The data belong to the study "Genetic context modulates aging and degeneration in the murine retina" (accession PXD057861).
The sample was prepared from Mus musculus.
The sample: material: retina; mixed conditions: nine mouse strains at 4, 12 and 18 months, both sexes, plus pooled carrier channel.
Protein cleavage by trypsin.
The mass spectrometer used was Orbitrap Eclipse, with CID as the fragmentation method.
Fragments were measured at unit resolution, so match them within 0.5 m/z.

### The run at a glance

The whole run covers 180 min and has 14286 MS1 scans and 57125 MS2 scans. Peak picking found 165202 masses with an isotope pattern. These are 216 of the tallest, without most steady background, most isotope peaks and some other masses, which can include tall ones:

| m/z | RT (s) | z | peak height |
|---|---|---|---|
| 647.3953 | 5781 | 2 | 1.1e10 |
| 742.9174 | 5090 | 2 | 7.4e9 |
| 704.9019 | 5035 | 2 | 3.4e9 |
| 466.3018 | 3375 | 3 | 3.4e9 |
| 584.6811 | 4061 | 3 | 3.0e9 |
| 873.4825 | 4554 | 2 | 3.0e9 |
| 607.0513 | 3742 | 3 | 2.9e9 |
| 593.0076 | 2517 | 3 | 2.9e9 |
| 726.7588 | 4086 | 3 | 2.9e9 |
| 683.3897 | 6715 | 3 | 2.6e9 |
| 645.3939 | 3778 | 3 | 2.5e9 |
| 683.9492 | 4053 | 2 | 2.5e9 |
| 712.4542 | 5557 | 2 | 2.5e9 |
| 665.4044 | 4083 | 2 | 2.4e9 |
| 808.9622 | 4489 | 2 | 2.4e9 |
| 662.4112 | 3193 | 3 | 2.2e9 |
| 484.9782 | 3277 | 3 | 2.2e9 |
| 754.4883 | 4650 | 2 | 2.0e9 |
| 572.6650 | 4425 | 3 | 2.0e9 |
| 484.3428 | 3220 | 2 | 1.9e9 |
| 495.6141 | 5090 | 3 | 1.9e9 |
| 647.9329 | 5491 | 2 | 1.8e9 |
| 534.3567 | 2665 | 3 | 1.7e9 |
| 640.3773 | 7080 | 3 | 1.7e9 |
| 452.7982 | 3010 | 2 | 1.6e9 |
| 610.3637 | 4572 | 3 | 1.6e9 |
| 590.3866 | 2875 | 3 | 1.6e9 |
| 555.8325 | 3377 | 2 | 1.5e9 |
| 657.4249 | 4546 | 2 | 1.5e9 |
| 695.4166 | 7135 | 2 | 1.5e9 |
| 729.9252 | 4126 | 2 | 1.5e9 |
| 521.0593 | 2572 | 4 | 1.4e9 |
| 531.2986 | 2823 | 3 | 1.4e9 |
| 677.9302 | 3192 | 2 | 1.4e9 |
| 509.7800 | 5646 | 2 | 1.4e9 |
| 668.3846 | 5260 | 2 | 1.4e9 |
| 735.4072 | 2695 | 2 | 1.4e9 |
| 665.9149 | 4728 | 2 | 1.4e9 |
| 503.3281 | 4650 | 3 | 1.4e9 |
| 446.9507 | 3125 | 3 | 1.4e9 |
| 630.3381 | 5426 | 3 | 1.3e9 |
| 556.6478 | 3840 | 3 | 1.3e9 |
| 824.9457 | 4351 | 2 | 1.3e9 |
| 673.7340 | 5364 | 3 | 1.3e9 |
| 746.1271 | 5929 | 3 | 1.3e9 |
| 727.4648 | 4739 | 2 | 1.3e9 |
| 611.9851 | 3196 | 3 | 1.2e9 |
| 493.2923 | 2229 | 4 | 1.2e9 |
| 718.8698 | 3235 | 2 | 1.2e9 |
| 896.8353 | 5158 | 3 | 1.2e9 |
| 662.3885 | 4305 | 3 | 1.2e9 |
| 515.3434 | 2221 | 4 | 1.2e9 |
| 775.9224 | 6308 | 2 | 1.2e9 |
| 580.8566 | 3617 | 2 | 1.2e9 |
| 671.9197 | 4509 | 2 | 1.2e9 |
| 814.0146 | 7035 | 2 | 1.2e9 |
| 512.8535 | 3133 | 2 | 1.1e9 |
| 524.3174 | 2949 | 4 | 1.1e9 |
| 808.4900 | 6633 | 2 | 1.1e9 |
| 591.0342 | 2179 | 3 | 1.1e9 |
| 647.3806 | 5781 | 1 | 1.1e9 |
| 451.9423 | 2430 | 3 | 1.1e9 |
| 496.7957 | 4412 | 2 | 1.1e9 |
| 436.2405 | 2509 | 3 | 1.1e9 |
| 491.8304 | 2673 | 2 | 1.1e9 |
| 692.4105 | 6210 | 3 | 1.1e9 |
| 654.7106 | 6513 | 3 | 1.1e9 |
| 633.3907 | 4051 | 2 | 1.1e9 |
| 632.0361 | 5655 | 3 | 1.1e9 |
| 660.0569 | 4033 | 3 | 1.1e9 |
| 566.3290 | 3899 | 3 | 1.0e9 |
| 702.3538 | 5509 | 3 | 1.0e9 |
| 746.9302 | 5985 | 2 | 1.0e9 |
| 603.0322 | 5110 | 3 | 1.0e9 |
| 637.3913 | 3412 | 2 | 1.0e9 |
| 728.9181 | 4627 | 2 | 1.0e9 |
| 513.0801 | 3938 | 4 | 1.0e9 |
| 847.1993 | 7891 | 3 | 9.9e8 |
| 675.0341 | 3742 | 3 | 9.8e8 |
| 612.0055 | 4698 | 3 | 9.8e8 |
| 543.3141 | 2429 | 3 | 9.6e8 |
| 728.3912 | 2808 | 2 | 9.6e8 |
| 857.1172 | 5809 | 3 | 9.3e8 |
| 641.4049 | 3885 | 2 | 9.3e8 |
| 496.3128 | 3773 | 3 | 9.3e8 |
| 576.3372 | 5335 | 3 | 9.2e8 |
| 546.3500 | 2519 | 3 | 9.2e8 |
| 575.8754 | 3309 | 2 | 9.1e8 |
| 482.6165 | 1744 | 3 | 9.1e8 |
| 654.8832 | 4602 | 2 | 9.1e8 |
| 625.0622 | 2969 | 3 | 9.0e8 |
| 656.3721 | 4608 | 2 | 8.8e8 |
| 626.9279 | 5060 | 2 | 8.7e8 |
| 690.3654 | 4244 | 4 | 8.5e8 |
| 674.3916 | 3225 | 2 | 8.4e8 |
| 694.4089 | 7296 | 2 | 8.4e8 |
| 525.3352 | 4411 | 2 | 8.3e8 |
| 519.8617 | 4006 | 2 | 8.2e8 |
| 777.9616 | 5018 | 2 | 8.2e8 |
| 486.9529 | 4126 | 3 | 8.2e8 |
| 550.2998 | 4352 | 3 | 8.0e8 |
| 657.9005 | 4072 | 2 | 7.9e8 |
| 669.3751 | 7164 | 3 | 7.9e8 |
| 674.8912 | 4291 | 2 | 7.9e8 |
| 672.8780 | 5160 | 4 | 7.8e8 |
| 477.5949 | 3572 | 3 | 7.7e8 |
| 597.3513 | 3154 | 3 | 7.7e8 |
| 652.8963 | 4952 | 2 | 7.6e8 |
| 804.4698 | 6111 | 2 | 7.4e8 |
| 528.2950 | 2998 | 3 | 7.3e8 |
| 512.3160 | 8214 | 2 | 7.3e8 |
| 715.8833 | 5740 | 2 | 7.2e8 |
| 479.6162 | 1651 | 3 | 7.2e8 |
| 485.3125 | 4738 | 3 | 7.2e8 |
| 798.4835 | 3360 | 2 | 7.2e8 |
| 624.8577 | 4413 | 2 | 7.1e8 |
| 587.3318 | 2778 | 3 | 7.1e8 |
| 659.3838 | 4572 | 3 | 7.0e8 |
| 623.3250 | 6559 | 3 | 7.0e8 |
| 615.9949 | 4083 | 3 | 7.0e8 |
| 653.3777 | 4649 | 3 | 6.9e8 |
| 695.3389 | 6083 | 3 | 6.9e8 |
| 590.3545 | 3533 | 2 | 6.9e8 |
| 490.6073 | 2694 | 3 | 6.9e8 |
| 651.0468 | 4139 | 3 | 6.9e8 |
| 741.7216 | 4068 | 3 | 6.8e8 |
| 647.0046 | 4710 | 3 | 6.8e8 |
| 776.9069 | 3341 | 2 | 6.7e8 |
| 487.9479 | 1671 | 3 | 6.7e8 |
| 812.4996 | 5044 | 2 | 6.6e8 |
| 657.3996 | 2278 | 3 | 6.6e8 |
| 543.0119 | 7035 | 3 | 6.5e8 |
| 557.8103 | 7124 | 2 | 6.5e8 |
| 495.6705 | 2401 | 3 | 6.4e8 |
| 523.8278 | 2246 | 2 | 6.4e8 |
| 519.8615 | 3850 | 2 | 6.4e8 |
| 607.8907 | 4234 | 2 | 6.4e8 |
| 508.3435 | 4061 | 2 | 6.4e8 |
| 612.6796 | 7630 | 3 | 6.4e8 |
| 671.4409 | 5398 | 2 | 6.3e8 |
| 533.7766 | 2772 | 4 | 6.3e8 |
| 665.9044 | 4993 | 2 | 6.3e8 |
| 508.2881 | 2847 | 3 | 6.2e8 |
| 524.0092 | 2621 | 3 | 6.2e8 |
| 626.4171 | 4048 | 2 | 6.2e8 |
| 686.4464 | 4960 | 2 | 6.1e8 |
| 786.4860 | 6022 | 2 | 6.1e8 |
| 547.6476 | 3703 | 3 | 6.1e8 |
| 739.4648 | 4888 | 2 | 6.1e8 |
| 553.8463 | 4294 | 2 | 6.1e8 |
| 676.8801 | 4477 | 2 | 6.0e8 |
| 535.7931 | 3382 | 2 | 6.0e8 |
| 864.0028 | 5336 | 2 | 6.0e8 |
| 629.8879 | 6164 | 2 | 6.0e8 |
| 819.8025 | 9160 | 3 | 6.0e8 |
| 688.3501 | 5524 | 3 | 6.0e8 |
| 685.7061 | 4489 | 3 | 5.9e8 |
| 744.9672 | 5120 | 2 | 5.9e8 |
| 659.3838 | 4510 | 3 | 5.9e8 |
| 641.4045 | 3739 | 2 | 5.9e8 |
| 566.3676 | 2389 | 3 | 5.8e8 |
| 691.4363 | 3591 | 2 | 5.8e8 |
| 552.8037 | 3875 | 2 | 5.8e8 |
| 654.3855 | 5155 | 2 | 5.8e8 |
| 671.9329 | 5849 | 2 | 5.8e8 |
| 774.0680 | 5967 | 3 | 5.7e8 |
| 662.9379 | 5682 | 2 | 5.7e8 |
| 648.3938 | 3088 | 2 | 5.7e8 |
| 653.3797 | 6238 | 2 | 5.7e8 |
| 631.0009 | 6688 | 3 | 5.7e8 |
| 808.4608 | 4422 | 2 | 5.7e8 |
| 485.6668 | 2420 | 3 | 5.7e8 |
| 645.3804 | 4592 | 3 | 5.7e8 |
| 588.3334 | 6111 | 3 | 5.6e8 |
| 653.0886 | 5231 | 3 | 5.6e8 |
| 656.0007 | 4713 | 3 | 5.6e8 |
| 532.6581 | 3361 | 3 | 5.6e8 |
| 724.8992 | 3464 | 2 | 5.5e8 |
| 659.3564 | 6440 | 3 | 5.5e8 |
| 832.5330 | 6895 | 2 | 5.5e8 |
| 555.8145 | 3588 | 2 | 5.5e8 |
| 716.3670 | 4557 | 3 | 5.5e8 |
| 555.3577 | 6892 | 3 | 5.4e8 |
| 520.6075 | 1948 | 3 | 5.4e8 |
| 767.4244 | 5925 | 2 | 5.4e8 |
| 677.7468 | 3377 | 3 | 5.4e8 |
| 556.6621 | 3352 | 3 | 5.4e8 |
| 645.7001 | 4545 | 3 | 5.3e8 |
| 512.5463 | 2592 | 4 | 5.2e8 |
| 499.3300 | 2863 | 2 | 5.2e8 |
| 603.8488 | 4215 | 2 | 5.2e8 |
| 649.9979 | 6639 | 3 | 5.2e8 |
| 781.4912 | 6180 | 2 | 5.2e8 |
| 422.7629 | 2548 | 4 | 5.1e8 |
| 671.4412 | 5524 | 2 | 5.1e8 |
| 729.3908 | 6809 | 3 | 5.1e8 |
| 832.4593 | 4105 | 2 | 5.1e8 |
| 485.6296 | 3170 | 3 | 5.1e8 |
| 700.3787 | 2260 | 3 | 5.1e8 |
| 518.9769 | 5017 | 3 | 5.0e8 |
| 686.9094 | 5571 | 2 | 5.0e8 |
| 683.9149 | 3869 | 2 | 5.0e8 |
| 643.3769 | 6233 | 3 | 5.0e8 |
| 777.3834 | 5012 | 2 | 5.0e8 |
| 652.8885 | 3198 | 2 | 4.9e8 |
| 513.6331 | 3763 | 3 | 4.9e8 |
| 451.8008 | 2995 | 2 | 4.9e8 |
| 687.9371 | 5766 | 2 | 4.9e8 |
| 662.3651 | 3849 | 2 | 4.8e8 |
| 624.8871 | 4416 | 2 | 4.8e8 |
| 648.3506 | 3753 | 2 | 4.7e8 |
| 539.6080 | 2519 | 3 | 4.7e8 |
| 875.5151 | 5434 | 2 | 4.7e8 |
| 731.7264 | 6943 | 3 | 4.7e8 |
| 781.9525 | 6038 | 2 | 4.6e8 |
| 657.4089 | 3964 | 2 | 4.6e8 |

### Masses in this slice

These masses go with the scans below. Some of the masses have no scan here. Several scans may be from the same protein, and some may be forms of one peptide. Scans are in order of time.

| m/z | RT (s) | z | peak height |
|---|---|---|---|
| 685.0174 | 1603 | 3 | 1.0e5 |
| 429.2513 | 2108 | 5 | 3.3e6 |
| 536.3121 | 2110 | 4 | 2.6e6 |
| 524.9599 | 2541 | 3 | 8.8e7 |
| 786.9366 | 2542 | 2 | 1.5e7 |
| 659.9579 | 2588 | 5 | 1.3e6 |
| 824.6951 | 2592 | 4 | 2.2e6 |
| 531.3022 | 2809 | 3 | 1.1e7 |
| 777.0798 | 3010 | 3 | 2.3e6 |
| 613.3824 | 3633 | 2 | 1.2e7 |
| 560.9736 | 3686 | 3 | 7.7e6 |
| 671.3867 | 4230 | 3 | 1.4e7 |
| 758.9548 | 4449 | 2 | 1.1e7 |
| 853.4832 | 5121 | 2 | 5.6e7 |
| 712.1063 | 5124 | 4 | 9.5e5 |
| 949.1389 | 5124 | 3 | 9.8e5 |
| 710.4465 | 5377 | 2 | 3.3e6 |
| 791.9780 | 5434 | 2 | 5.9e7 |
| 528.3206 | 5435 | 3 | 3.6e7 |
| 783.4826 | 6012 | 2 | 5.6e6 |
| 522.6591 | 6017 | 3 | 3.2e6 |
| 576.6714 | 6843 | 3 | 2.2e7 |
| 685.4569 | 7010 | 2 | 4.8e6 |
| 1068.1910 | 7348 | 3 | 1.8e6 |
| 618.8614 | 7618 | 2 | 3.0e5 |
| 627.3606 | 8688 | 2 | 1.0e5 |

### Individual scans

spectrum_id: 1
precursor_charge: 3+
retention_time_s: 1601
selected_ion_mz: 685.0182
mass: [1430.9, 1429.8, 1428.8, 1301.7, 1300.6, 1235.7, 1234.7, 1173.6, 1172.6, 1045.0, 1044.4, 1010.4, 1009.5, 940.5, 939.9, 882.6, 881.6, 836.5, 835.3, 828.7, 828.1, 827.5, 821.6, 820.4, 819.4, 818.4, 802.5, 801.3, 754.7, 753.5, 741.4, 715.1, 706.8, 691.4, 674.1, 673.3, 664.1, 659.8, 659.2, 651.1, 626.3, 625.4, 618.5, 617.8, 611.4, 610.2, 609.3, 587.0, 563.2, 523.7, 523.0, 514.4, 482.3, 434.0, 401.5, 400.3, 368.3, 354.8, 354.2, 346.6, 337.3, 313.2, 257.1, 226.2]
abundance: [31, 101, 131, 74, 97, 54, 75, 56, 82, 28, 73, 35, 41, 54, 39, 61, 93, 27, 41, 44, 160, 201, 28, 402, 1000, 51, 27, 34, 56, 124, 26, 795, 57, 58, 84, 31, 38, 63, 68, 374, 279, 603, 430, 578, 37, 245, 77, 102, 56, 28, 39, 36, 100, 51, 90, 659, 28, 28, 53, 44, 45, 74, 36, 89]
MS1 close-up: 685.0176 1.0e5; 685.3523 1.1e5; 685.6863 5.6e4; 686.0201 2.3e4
Ions assigned: 400.3: y3 | 625.4: y5 | 313.2: y5(2+) | 753.5: y6 | 881.6: y7 | 1009.5: y8 | 1234.7: y10 | 617.8: y10(2+) | 563.2: b2 | 691.4: b3 | 819.4: b4 | 1044.4: b6 | 1172.6: b7 | 587.0: b7(2+) | 1300.6: b8 | 651.1: b8(2+) | 1428.8: b9 | 715.1: b9(2+) | 827.5: b11(2+) | 939.9: b13(2+) | 401.5: y3 iso1 | 626.3: y5 iso1 | 820.4: b4 iso1 | 882.6: y7 iso1 | 1173.6: b7 iso1 | 1235.7: y10 iso1 | 1301.7: b8 iso1 | 1429.8: b9 iso1
Best candidate: [TMTpro]-EEQQPQQQQPQPQR (confidence 0.99)
From: Double-strand-break repair protein rad21 homolog (Rad21, Q61550)

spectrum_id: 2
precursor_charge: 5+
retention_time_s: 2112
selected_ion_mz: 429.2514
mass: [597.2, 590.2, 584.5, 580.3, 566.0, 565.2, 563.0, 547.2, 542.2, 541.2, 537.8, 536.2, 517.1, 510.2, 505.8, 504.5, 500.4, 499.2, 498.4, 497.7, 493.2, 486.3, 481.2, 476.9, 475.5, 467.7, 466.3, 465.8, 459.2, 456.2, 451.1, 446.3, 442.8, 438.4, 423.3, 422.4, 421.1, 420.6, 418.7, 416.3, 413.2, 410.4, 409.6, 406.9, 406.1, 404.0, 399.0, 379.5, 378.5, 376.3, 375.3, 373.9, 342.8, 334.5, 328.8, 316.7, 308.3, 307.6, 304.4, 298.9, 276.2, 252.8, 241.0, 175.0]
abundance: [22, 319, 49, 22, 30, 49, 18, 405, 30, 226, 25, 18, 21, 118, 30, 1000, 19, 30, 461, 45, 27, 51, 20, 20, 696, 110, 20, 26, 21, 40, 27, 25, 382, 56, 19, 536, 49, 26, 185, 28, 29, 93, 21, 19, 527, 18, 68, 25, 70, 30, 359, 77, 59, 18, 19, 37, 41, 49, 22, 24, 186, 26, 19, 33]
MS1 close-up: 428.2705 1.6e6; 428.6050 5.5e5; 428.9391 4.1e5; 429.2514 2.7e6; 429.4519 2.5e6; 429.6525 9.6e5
Ions assigned: 276.2: y2 | 375.3: y3 | 504.5: y4 | 510.2: y9(2+) | 475.5: b7(3+) | 547.2: b9(3+) | 590.2: b10(3+) | 376.3: y3 iso1
Best candidate: [TMTpro]-HK[TMTpro]HIAEVSQEVTR (confidence 0.95)
From: Syntaxin-binding protein 1 (Stxbp1, O08599)

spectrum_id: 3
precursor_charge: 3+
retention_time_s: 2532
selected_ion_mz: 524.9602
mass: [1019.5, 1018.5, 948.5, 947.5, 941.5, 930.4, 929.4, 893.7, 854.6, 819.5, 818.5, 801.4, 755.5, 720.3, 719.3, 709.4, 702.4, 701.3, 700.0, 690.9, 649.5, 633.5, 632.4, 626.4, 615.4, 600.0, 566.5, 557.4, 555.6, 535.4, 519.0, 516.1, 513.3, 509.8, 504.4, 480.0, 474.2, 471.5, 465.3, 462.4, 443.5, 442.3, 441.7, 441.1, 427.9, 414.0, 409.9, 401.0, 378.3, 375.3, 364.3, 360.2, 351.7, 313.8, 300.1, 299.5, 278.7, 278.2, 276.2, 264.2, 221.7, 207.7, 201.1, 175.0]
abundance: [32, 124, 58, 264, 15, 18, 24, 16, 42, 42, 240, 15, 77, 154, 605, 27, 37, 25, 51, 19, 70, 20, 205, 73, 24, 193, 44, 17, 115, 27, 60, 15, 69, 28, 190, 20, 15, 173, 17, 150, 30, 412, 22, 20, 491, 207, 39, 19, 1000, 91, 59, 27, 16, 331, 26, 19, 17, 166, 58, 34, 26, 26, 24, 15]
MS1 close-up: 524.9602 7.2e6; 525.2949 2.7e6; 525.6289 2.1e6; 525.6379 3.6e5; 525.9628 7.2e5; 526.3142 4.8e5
Relative to scan 2, this peptide measures about 569.36 Da lighter. Shared peaks include that scan's y2, y3, y4 and y9(2+).
Ions assigned: 276.2: y2 | 375.3: y3 | 504.4: y4 | 632.4: y5 | 719.3: y6 | 360.2: y6(2+) | 818.5: y7 | 409.9: y7(2+) | 947.5: y8 | 1018.5: y9 | 509.8: y9(2+) | 566.5: y10(2+) | 442.3: b1 | 221.7: b1(2+) | 555.6: b2 | 278.2: b2(2+) | 626.4: b3 | 313.8: b3(2+) | 755.5: b4 | 378.3: b4(2+) | 854.6: b5 | 427.9: b5(2+) | 941.5: b6 | 471.5: b6(2+) | 535.4: b7(2+) | 600.0: b8(2+) | 649.5: b9(2+) | 700.0: b10(2+) | 615.4: y5-NH3 | 702.4: y6-NH3 | 462.4: b6-H2O(2+) | 633.5: y5 iso1 | 720.3: y6 iso1 | 819.5: y7 iso1 | 948.5: y8 iso1 | 1019.5: y9 iso1
Best candidate: [TMTpro]-HIAEVSQEVTR (confidence 0.99)
From: Syntaxin-binding protein 1 (Stxbp1, O08599)

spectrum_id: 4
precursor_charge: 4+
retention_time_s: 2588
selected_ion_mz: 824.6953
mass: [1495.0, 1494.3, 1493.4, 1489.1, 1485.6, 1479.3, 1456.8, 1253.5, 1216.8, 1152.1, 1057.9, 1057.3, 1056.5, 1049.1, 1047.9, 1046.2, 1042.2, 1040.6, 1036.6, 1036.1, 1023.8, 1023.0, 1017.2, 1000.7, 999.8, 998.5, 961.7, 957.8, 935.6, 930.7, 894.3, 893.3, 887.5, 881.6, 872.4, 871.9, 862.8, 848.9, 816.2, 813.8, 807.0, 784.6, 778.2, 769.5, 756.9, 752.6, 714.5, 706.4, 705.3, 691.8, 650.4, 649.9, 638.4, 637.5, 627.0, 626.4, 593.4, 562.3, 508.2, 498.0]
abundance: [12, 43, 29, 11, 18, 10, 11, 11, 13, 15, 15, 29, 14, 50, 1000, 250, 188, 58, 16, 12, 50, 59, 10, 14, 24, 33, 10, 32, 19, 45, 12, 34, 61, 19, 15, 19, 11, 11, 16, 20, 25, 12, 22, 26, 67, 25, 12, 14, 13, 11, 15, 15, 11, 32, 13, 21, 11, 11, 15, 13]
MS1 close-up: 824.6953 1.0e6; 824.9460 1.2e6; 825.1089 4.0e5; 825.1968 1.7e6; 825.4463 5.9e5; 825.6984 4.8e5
Ions assigned: 637.5: y3 | 752.6: y4 | 778.2: y8(2+) | 893.3: y10(2+) | 957.8: y11(2+) | 1023.0: y12(2+) | 626.4: b5(2+) | 807.0: b8(2+) | 1047.9: b12-H2O(2+) or b12-NH3(2+) | 638.4: y3 iso1
Best candidate: [TMTpro]-K[TMTpro]QEEQMETEQQNK[TMTpro]DEGK[TMTpro] (confidence 0.99)
From: PC4 and SFRS1-interacting protein (Psip1, Q99JF8)

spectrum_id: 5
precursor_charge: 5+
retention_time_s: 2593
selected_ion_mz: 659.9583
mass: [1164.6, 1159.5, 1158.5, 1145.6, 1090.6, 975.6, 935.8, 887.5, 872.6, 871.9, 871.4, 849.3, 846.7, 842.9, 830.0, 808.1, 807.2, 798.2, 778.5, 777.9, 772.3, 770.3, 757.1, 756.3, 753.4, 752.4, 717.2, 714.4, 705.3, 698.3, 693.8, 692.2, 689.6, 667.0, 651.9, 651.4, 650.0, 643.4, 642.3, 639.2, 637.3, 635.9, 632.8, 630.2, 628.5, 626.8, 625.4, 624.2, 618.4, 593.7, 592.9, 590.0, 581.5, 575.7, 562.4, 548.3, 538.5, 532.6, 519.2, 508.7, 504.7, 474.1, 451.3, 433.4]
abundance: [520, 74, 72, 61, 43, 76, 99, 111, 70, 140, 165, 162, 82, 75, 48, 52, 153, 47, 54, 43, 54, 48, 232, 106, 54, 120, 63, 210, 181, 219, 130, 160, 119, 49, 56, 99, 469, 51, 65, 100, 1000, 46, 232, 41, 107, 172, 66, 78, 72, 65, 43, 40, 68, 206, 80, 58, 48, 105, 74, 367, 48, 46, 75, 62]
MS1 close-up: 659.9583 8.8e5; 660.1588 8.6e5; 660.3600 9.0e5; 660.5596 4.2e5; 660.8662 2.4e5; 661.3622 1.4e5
The same neutral mass as scan 4, in a different charge state and at about the same time. The peaks in common include that scan's b5(2+), b8(2+), y3, y4 and y8(2+).
Ions assigned: 451.3: y1 | 508.7: y2 | 637.3: y3 | 752.4: y4 | 650.0: y6(2+) | 777.9: y8(2+) | 626.8: b5(2+) | 692.2: b6(2+) | 756.3: b7(2+) | 807.2: b8(2+) | 871.4: b9(2+) | 935.8: b10(2+) | 887.5: b14(3+) | 753.4: y4 iso1
Best candidate: [TMTpro]-K[TMTpro]QEEQMETEQQNK[TMTpro]DEGK[TMTpro] (confidence 0.99)
From: PC4 and SFRS1-interacting protein (Psip1, Q99JF8)

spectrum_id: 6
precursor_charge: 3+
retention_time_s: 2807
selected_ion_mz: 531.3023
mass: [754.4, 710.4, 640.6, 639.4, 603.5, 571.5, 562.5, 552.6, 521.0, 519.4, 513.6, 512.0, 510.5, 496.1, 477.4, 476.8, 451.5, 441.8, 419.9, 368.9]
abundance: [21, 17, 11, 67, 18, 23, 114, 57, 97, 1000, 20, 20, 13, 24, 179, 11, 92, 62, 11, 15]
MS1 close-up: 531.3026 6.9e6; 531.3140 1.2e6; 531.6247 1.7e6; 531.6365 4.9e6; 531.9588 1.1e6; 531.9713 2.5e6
Ions assigned: 451.5: y1 | 552.6: y2 | 639.4: y3 | 754.4: b4 | 441.8: b5(2+) | 477.4: b6(2+) | 521.0: b7(2+) | 512.0: b7-H2O(2+) | 562.5: b8-H2O(2+) or y8-NH3(2+) | 640.6: y3 iso1
Best candidate: [TMTpro]-FSSQQASTK[TMTpro] (confidence 0.99)
From: PC4 and SFRS1-interacting protein (Psip1, Q99JF8)

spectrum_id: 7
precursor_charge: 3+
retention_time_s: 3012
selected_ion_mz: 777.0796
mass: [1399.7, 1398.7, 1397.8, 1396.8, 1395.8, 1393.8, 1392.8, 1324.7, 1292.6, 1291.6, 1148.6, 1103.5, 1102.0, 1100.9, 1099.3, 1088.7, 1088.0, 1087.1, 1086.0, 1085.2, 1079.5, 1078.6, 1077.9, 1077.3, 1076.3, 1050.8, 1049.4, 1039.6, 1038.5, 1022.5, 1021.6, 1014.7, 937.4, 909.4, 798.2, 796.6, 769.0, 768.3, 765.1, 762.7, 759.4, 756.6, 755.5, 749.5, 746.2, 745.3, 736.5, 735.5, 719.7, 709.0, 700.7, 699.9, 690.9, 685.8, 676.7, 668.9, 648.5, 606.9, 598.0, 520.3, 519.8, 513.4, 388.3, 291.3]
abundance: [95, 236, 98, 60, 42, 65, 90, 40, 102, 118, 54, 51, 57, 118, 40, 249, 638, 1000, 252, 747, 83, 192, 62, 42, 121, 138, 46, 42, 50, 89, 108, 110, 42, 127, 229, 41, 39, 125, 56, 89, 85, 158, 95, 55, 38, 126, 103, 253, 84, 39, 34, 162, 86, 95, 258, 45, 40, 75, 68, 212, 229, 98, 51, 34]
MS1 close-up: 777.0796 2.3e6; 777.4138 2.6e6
Ions assigned: 513.4: y5 | 756.6: y7 | 1038.5: y10 | 519.8: y10(2+) | 749.5: y15(2+) | 798.2: y16(2+) | 676.7: y17(3+) | 719.7: y18(3+) | 735.5: b3 | 1291.6: b9 | 759.4: b11(2+) | 909.4: b14(2+) | 796.6: y8-NH3 | 736.5: b3 iso1 | 1039.6: y10 iso1 | 1292.6: b9 iso1
Best candidate: [Acetyl]-MEK[TMTpro]PAASTEPQGSRPALGR (confidence 0.99)
From: START domain-containing protein 10 (Stard10, Q9JMD3)

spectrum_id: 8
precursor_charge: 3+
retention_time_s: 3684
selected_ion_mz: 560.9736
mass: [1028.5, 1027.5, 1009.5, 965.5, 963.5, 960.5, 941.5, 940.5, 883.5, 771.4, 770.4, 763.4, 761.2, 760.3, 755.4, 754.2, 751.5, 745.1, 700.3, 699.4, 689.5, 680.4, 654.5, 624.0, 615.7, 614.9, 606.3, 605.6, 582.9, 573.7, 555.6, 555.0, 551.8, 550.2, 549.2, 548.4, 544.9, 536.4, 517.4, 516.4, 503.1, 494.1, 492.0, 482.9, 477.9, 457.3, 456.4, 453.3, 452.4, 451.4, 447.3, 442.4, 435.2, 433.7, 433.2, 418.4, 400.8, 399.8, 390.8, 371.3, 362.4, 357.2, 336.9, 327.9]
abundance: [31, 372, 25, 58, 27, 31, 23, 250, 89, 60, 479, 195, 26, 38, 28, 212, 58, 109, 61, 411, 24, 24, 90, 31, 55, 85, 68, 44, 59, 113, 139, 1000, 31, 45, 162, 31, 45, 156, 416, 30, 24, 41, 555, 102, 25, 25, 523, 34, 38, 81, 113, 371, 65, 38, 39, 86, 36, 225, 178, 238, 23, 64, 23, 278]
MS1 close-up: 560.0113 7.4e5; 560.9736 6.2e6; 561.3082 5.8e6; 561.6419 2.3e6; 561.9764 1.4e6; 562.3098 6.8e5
Ions assigned: 435.2: y3 | 536.4: y4 | 699.4: y5 | 770.4: y6 | 883.5: y7 | 442.4: y7(2+) | 940.5: y8 | 1027.5: y9 | 582.9: y10(2+) | 418.4: b1 | 517.4: b2 | 654.5: b3 | 327.9: b3(2+) | 371.3: b4(2+) | 399.8: b5(2+) | 456.4: b6(2+) | 492.0: b7(2+) | 573.7: b8(2+) | 689.5: b10(2+) | 754.2: b11(2+) | 447.3: b6-H2O(2+) | 482.9: b7-H2O(2+) | 614.9: b9-H2O(2+) | 745.1: b11-H2O(2+) | 555.0: precursor-H2O(3+) | 700.3: y5 iso1 | 771.4: y6 iso1 | 941.5: y8 iso1 | 1028.5: y9 iso1
Best candidate: [TMTpro]-IVHSGLAYTMER (confidence 0.99)
From: Glutamate dehydrogenase 1, mitochondrial (Glud1, P26443)

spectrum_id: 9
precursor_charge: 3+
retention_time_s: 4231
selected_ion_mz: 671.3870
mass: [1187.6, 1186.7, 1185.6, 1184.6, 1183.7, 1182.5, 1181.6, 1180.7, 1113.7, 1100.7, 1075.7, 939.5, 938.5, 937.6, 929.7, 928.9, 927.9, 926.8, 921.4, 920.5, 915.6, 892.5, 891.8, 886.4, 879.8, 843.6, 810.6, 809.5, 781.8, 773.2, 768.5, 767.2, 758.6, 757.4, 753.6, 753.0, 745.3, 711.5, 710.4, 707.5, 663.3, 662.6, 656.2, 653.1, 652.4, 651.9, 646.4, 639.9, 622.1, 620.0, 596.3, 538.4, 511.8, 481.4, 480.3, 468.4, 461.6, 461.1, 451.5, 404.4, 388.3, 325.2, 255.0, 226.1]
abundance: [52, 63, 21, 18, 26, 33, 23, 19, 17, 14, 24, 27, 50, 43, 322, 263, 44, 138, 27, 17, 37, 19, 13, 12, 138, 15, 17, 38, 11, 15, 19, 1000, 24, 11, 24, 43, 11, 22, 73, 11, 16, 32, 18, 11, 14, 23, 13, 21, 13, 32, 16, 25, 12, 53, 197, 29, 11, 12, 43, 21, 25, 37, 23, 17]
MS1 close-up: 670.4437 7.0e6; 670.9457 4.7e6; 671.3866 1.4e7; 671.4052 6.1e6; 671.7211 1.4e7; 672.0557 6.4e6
Ions assigned: 255.0: y2 | 480.3: y4 | 1075.7: y6 | 538.4: y6(2+) | 651.9: y8(2+) | 468.4: b1 | 710.4: b3 | 809.5: b4 | 937.6: b5 | 767.2: b7(2+) | 879.8: b9(2+) | 928.9: b10(2+) | 1186.7: y7-NH3 | 481.4: y4 iso1 | 711.5: b3 iso1 | 810.6: b4 iso1 | 1187.6: y7-NH3 iso1
Best candidate: [TMTpro]-YLEVQYK[TMTpro]PQVH (confidence 0.99)
From: Cell adhesion molecule 1 (Cadm1, Q8R5M8)

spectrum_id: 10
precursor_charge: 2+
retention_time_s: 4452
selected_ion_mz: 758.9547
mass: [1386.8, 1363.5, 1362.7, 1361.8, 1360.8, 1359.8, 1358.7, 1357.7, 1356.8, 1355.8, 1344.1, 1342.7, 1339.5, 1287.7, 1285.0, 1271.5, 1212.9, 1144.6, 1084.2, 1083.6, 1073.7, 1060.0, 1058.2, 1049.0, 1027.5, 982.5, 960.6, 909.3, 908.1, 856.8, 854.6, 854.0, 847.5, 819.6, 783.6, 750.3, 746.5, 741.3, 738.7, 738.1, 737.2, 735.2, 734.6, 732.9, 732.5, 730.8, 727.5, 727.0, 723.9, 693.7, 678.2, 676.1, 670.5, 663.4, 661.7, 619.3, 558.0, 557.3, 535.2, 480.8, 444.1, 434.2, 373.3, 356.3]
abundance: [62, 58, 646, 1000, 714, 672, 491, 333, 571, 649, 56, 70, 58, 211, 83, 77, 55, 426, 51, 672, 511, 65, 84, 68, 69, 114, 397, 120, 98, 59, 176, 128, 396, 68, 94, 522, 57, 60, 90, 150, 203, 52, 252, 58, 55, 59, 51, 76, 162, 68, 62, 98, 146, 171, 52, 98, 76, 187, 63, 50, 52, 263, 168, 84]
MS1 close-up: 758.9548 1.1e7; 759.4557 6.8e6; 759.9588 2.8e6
Ions assigned: 373.3: y3 | 557.3: y5 | 670.5: y6 | 783.6: y7 | 854.6: y8 | 1083.6: y10 | 434.2: b1 | 663.4: b3 | 734.6: b4 | 847.5: b5 | 960.6: b6 | 1073.7: b7 | 1144.6: b8 | 1342.7: b10 | 356.3: y3-NH3 | 819.6: a5 | 750.3: precursor-H2O(2+)
Best candidate: [TMTpro]-ETQALILAPTR (confidence 0.99)
From: Eukaryotic initiation factor 4A-III (Eif4a3, Q91VC3)

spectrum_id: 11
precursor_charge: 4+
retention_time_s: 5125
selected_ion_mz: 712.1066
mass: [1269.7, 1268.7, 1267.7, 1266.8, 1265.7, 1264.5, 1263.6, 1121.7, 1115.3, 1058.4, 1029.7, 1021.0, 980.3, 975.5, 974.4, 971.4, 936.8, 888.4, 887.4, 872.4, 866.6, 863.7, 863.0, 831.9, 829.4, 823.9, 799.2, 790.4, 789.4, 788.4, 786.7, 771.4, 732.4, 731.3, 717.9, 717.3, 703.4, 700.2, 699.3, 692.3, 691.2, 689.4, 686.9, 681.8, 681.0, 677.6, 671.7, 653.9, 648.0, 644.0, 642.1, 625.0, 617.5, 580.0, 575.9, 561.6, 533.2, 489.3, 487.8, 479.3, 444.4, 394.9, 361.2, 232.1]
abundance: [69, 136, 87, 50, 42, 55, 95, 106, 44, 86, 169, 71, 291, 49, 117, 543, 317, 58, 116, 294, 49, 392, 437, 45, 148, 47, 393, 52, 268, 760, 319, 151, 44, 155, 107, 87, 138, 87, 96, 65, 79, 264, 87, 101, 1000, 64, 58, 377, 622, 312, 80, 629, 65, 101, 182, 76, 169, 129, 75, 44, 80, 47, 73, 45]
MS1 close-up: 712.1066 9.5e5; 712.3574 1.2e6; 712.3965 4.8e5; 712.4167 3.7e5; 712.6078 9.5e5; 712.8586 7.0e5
Ions assigned: 232.1: y2 | 361.2: y3 | 731.3: y6 | 788.4: y7 | 394.9: y7(2+) | 974.4: y9 | 487.8: y9(2+) | 1121.7: y10 | 625.0: y11(2+) | 786.7: y20(3+) | 580.0: b8(2+) | 644.0: b9(2+) | 717.9: b10(2+) | 799.2: b11(2+) | 863.0: b12(2+) | 936.8: b13(2+) | 1029.7: b15(2+) | 1058.4: b16(2+) | 1115.3: b17(2+) | 1268.7: b9-H2O | 444.4: b5(2+) or y8(2+) | 489.3: y4 or b2 | 771.4: y7-NH3 or y13-H2O(2+) | 887.4: y8 or b5 | 980.3: y17(2+) or b14(2+) | 789.4: y7 iso1 | 975.5: y9 iso1
Best candidate: [TMTpro]-LAC[Carbamidomethyl]THTGIQFYQFSVGNQQEGR (confidence 0.99)
From: WD repeat-containing protein 7 (Wdr7, Q920I9)

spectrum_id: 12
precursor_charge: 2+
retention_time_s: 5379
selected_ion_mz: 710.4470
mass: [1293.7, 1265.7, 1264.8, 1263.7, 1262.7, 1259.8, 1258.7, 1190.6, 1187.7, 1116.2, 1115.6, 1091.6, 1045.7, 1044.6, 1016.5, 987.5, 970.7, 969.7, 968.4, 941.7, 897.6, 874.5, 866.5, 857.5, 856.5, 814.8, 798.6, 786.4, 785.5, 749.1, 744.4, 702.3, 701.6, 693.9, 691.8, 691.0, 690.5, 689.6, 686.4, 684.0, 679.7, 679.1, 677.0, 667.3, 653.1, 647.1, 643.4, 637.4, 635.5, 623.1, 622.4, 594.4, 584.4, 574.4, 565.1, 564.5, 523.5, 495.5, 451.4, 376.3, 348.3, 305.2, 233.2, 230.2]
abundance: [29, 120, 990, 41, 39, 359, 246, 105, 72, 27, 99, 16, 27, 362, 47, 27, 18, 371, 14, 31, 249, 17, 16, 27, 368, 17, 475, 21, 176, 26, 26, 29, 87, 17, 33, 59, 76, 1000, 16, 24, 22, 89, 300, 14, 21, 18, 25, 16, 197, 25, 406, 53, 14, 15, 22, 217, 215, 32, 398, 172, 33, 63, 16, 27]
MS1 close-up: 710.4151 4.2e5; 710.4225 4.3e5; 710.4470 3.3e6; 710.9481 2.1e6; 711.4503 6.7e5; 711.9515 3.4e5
Ions assigned: 451.4: y1 | 564.5: y2 | 635.5: y3 | 798.6: y4 | 897.6: y5 | 1044.6: y6 | 376.3: b1 | 523.5: b2 | 622.4: b3 | 785.5: b4 | 856.5: b5 | 969.7: b6 | 348.3: a1 | 495.5: a2 | 594.4: a3 | 941.7: a6 | 701.6: precursor-H2O(2+) | 786.4: b4 iso1 | 857.5: b5 iso1 | 970.7: b6 iso1 | 1045.7: y6 iso1
Best candidate: [TMTpro]-AFVYAIK[TMTpro] (confidence 0.99)
From: Transmembrane 9 superfamily member 3 (Tm9sf3, Q9ET30)

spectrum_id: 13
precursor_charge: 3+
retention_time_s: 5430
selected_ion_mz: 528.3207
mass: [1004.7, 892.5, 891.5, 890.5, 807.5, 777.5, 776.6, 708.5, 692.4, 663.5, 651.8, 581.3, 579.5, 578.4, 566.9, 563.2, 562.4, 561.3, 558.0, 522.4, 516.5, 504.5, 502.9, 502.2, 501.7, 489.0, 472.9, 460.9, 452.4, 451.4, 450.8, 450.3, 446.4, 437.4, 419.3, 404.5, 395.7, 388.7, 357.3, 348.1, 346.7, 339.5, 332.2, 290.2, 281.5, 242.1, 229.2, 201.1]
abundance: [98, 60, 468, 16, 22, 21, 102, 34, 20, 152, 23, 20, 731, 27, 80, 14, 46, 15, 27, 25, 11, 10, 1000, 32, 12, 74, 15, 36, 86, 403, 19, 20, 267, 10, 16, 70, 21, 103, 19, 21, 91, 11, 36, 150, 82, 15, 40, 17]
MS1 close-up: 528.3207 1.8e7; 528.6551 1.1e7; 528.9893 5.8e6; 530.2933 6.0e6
Ions assigned: 451.4: y1 | 579.5: y2 | 290.2: y2(2+) | 692.4: y3 | 346.7: y3(2+) | 807.5: y4 | 404.5: y4(2+) | 460.9: y5(2+) | 419.3: b1 | 663.5: b3 | 776.6: b4 | 388.7: b4(2+) | 891.5: b5 | 446.4: b5(2+) | 1004.7: b6 | 502.9: b6(2+) | 566.9: b7(2+) | 562.4: y2-NH3 | 558.0: b7-H2O(2+) | 522.4: precursor-H2O(3+) | 452.4: y1 iso1 | 563.2: y2-NH3 iso1 | 777.5: b4 iso1 | 892.5: b5 iso1
Best candidate: [TMTpro]-NLMIDIQK[TMTpro] (confidence 0.99)
From: Cell adhesion molecule 1 (Cadm1, Q8R5M8)

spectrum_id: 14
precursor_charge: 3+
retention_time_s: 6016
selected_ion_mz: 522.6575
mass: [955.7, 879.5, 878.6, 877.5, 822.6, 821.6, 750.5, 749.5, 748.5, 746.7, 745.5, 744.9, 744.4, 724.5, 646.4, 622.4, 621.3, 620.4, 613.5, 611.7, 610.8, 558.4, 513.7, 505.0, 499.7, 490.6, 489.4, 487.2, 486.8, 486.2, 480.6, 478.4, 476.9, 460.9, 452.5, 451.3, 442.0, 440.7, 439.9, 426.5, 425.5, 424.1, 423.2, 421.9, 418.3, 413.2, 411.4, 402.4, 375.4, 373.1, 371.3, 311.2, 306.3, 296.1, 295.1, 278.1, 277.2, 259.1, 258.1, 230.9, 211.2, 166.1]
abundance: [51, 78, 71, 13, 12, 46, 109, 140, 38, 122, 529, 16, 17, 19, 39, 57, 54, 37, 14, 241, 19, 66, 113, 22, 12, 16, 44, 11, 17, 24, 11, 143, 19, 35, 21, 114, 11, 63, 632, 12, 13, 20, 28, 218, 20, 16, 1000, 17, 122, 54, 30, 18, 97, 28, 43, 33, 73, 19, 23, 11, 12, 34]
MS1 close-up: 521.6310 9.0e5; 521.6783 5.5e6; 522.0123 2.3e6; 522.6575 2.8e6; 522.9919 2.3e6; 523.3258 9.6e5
Ions assigned: 451.3: y1 | 306.3: y2(2+) | 821.6: y4 | 411.4: y4(2+) | 460.9: y5(2+) | 418.3: b1 | 646.4: b3 | 745.5: b4 | 421.9: b5(2+) | 955.7: b6 | 478.4: b6(2+) | 558.4: b7(2+) | 452.5: y1 iso1 | 746.7: b4 iso1 | 822.6: y4 iso1
Best candidate: [TMTpro]-ILDVPLC[Carbamidomethyl]K[TMTpro] (confidence 0.99)
From: Folate receptor alpha (Folr1, P35846)

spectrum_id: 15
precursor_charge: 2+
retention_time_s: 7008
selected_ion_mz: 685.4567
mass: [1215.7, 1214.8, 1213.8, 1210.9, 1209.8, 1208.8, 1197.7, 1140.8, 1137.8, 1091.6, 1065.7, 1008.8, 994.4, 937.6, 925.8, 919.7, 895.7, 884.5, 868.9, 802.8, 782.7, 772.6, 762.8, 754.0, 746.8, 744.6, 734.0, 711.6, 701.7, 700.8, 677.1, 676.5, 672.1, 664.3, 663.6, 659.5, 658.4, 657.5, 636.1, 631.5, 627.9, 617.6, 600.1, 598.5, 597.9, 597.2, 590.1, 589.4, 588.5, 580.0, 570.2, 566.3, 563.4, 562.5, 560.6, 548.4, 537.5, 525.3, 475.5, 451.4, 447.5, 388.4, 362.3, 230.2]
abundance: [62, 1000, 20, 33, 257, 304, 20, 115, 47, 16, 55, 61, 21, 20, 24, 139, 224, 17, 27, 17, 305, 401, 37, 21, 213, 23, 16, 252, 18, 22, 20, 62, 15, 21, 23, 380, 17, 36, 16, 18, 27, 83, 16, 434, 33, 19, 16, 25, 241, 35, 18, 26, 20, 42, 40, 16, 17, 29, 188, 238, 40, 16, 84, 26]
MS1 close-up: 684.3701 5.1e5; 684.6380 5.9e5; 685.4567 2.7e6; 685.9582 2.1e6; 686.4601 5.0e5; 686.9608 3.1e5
Ions assigned: 451.4: y1 | 598.5: y2 | 711.6: y3 | 782.7: y4 | 895.7: y5 | 1008.8: y6 | 362.3: b1 | 475.5: b2 | 588.5: b3 | 659.5: b4 | 772.6: b5 | 919.7: b6 | 447.5: a2 | 560.6: a3 | 744.6: a5 | 676.5: precursor-H2O(2+) | 589.4: b3 iso1
Best candidate: [TMTpro]-GLLAIFK[TMTpro] (confidence 0.50); alternatively [TMTpro]-GIIAIFK[TMTpro] (confidence 0.50)
Leucine and isoleucine cannot be told apart here.
From: Catenin beta-1 (Ctnnb1, Q02248) (or a close relative)

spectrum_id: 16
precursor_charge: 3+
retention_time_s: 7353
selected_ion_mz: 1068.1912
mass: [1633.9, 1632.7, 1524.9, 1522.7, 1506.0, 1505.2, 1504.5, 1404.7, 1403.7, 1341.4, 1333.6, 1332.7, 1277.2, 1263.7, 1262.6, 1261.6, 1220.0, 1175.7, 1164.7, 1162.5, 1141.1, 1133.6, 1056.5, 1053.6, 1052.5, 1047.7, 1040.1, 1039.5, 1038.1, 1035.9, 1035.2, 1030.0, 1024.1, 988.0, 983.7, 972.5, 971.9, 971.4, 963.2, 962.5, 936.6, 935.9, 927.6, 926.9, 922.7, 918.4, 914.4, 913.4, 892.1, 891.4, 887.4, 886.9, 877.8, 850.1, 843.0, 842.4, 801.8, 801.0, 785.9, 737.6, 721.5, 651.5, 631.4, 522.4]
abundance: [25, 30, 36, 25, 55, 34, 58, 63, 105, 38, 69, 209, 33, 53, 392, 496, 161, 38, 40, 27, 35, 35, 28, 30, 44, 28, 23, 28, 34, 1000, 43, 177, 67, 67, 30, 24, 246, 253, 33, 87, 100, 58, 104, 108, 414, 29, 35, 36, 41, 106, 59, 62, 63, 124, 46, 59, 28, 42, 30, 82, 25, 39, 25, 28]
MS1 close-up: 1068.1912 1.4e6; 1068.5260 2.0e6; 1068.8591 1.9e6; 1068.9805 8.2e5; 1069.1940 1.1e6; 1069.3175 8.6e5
Ions assigned: 522.4: y4 | 1164.7: y10 | 1261.6: y11 | 631.4: y11(2+) | 1332.7: y12 | 1403.7: y13 | 983.7: b5 | 721.5: b10(2+) | 785.9: b11(2+) | 850.1: b13(2+) | 935.9: b15(2+) | 971.4: b16(2+) | 1141.1: b19(2+) | 1220.0: b21(2+) | 1341.4: b23(2+) | 1052.5: b6-H2O | 801.0: b13-H3PO4(2+) | 891.4: b14-H2O(2+) | 886.9: b15-H3PO4(2+) | 926.9: b15-H2O(2+) | 922.7: b16-H3PO4(2+) | 962.5: b16-H2O(2+) | 1035.9: precursor-H3PO4(3+) | 1262.6: y11 iso1 | 1333.6: y12 iso1 | 1404.7: y13 iso1
Best candidate: [TMTpro]-RLS[Phospho]LESEGANEGATAAPELSALEEAFR (confidence 0.55); alternatively [TMTpro]-RLSLES[Phospho]EGANEGATAAPELSALEEAFR (confidence 0.35)
The site of the modification is ambiguous.
From: Tubulin polymerization-promoting protein (Tppp, Q7TQD2)

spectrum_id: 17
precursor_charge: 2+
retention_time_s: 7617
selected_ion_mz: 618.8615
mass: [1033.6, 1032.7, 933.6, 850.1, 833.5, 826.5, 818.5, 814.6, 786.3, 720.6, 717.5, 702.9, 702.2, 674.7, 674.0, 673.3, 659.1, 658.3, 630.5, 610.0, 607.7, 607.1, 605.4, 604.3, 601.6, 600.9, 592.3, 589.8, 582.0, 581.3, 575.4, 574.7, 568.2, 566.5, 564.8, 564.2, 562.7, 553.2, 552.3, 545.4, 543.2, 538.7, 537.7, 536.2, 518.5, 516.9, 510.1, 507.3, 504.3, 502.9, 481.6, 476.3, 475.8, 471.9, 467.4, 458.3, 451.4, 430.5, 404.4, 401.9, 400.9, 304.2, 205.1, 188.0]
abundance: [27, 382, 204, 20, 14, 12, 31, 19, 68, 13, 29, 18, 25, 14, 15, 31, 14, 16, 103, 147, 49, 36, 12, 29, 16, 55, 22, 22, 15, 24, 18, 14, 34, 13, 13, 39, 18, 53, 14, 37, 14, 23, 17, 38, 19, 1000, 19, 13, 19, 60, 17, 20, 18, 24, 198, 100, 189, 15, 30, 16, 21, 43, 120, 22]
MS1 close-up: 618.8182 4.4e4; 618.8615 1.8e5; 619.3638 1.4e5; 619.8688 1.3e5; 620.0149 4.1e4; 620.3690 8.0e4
Ions assigned: 205.1: y1 | 304.2: y2 | 404.4: b1 | 630.5: b3 | 717.5: b4 | 818.5: b5 | 933.6: b6 | 1032.7: b7 | 610.0: precursor-H2O(2+) | 1033.6: b7 iso1
Best candidate: [TMTpro]-VLISTDVW (confidence 0.99)
From: Eukaryotic initiation factor 4A-III (Eif4a3, Q91VC3)

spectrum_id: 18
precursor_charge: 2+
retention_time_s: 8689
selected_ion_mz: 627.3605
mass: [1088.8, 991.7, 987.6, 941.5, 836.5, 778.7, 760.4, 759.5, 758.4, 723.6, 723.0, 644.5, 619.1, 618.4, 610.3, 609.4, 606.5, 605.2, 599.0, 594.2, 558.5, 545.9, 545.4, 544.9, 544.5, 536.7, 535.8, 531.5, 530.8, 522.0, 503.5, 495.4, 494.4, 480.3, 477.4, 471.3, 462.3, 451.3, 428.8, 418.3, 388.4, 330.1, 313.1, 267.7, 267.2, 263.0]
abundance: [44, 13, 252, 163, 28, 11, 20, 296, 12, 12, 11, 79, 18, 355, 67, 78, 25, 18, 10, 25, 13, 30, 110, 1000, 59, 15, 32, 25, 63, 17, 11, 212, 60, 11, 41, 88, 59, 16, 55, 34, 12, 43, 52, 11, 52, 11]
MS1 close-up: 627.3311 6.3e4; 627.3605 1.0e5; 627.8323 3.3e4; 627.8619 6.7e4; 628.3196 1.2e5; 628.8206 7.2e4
Ions assigned: 267.2: y2 | 495.4: y4 | 836.5: y7 | 418.3: b1 | 531.5: b2 | 644.5: b3 | 759.5: b4 | 987.6: b6 | 1088.8: b7 | 477.4: y4-H2O | 618.4: precursor-H2O(2+) | 760.4: b4 iso1
Best candidate: [TMTpro]-IILDPMTF (confidence 0.99)
From: Catenin alpha-2 (Ctnna2, Q61301)

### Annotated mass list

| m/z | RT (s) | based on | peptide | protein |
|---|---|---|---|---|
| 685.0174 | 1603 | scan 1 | [TMTpro]-EEQQPQQQQPQPQR | Rad21 |
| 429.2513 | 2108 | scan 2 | [TMTpro]-HK[TMTpro]HIAEVSQEVTR | Stxbp1 |
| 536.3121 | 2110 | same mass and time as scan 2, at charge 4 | [TMTpro]-HK[TMTpro]HIAEVSQEVTR | Stxbp1 |
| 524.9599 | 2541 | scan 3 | [TMTpro]-HIAEVSQEVTR | Stxbp1 |
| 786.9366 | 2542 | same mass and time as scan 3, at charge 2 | [TMTpro]-HIAEVSQEVTR | Stxbp1 |
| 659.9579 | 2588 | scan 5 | [TMTpro]-K[TMTpro]QEEQMETEQQNK[TMTpro]DEGK[TMTpro] | Psip1 |
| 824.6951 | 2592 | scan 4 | [TMTpro]-K[TMTpro]QEEQMETEQQNK[TMTpro]DEGK[TMTpro] | Psip1 |
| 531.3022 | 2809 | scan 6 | [TMTpro]-FSSQQASTK[TMTpro] | Psip1 |
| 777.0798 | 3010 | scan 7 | [Acetyl]-MEK[TMTpro]PAASTEPQGSRPALGR | Stard10 |
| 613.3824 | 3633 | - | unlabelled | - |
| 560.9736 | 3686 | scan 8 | [TMTpro]-IVHSGLAYTMER | Glud1 |
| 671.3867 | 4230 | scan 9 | [TMTpro]-YLEVQYK[TMTpro]PQVH | Cadm1 |
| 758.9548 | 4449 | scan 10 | [TMTpro]-ETQALILAPTR | Eif4a3 |
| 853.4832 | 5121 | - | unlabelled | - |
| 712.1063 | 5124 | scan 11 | [TMTpro]-LAC[Carbamidomethyl]THTGIQFYQFSVGNQQEGR | Wdr7 |
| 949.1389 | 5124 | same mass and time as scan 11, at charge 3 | [TMTpro]-LAC[Carbamidomethyl]THTGIQFYQFSVGNQQEGR | Wdr7 |
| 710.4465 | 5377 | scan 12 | [TMTpro]-AFVYAIK[TMTpro] | Tm9sf3 |
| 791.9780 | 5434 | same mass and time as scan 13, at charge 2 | [TMTpro]-NLMIDIQK[TMTpro] | Cadm1 |
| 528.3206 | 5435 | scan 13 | [TMTpro]-NLMIDIQK[TMTpro] | Cadm1 |
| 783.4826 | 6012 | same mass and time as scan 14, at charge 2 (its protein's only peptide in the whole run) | [TMTpro]-ILDVPLC[Carbamidomethyl]K[TMTpro] | Folr1 (rests on one peptide) |
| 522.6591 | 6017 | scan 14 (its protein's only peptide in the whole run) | [TMTpro]-ILDVPLC[Carbamidomethyl]K[TMTpro] | Folr1 (rests on one peptide) |
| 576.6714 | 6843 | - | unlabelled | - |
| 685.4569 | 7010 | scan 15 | [TMTpro]-GLLAIFK[TMTpro] (I or L uncertain) | Ctnnb1 (or a close relative) |
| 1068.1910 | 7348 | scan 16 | [TMTpro]-RLS[Phospho]LESEGANEGATAAPELSALEEAFR (site uncertain) | Tppp |
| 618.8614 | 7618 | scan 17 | [TMTpro]-VLISTDVW | Eif4a3 |
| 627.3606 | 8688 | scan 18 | [TMTpro]-IILDPMTF | Ctnna2 |

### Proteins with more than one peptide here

- Scans 2 and 3: 2 peptides of Syntaxin-binding protein 1 (Stxbp1, O08599). These scans cover residues 293-305 of its 594 residues.
- Scans 4, 5 and 6: 2 peptides of PC4 and SFRS1-interacting protein (Psip1, Q99JF8). These scans cover residues 92-100 and 315-331 of its 528 residues.
- Scans 9 and 13: 2 peptides of Cell adhesion molecule 1 (Cadm1, Q8R5M8). These scans cover residues 149-156 and 239-249 of its 456 residues.
- Scans 10 and 17: 2 peptides of Eukaryotic initiation factor 4A-III (Eif4a3, Q91VC3). These scans cover residues 106-116 and 330-337 of its 411 residues.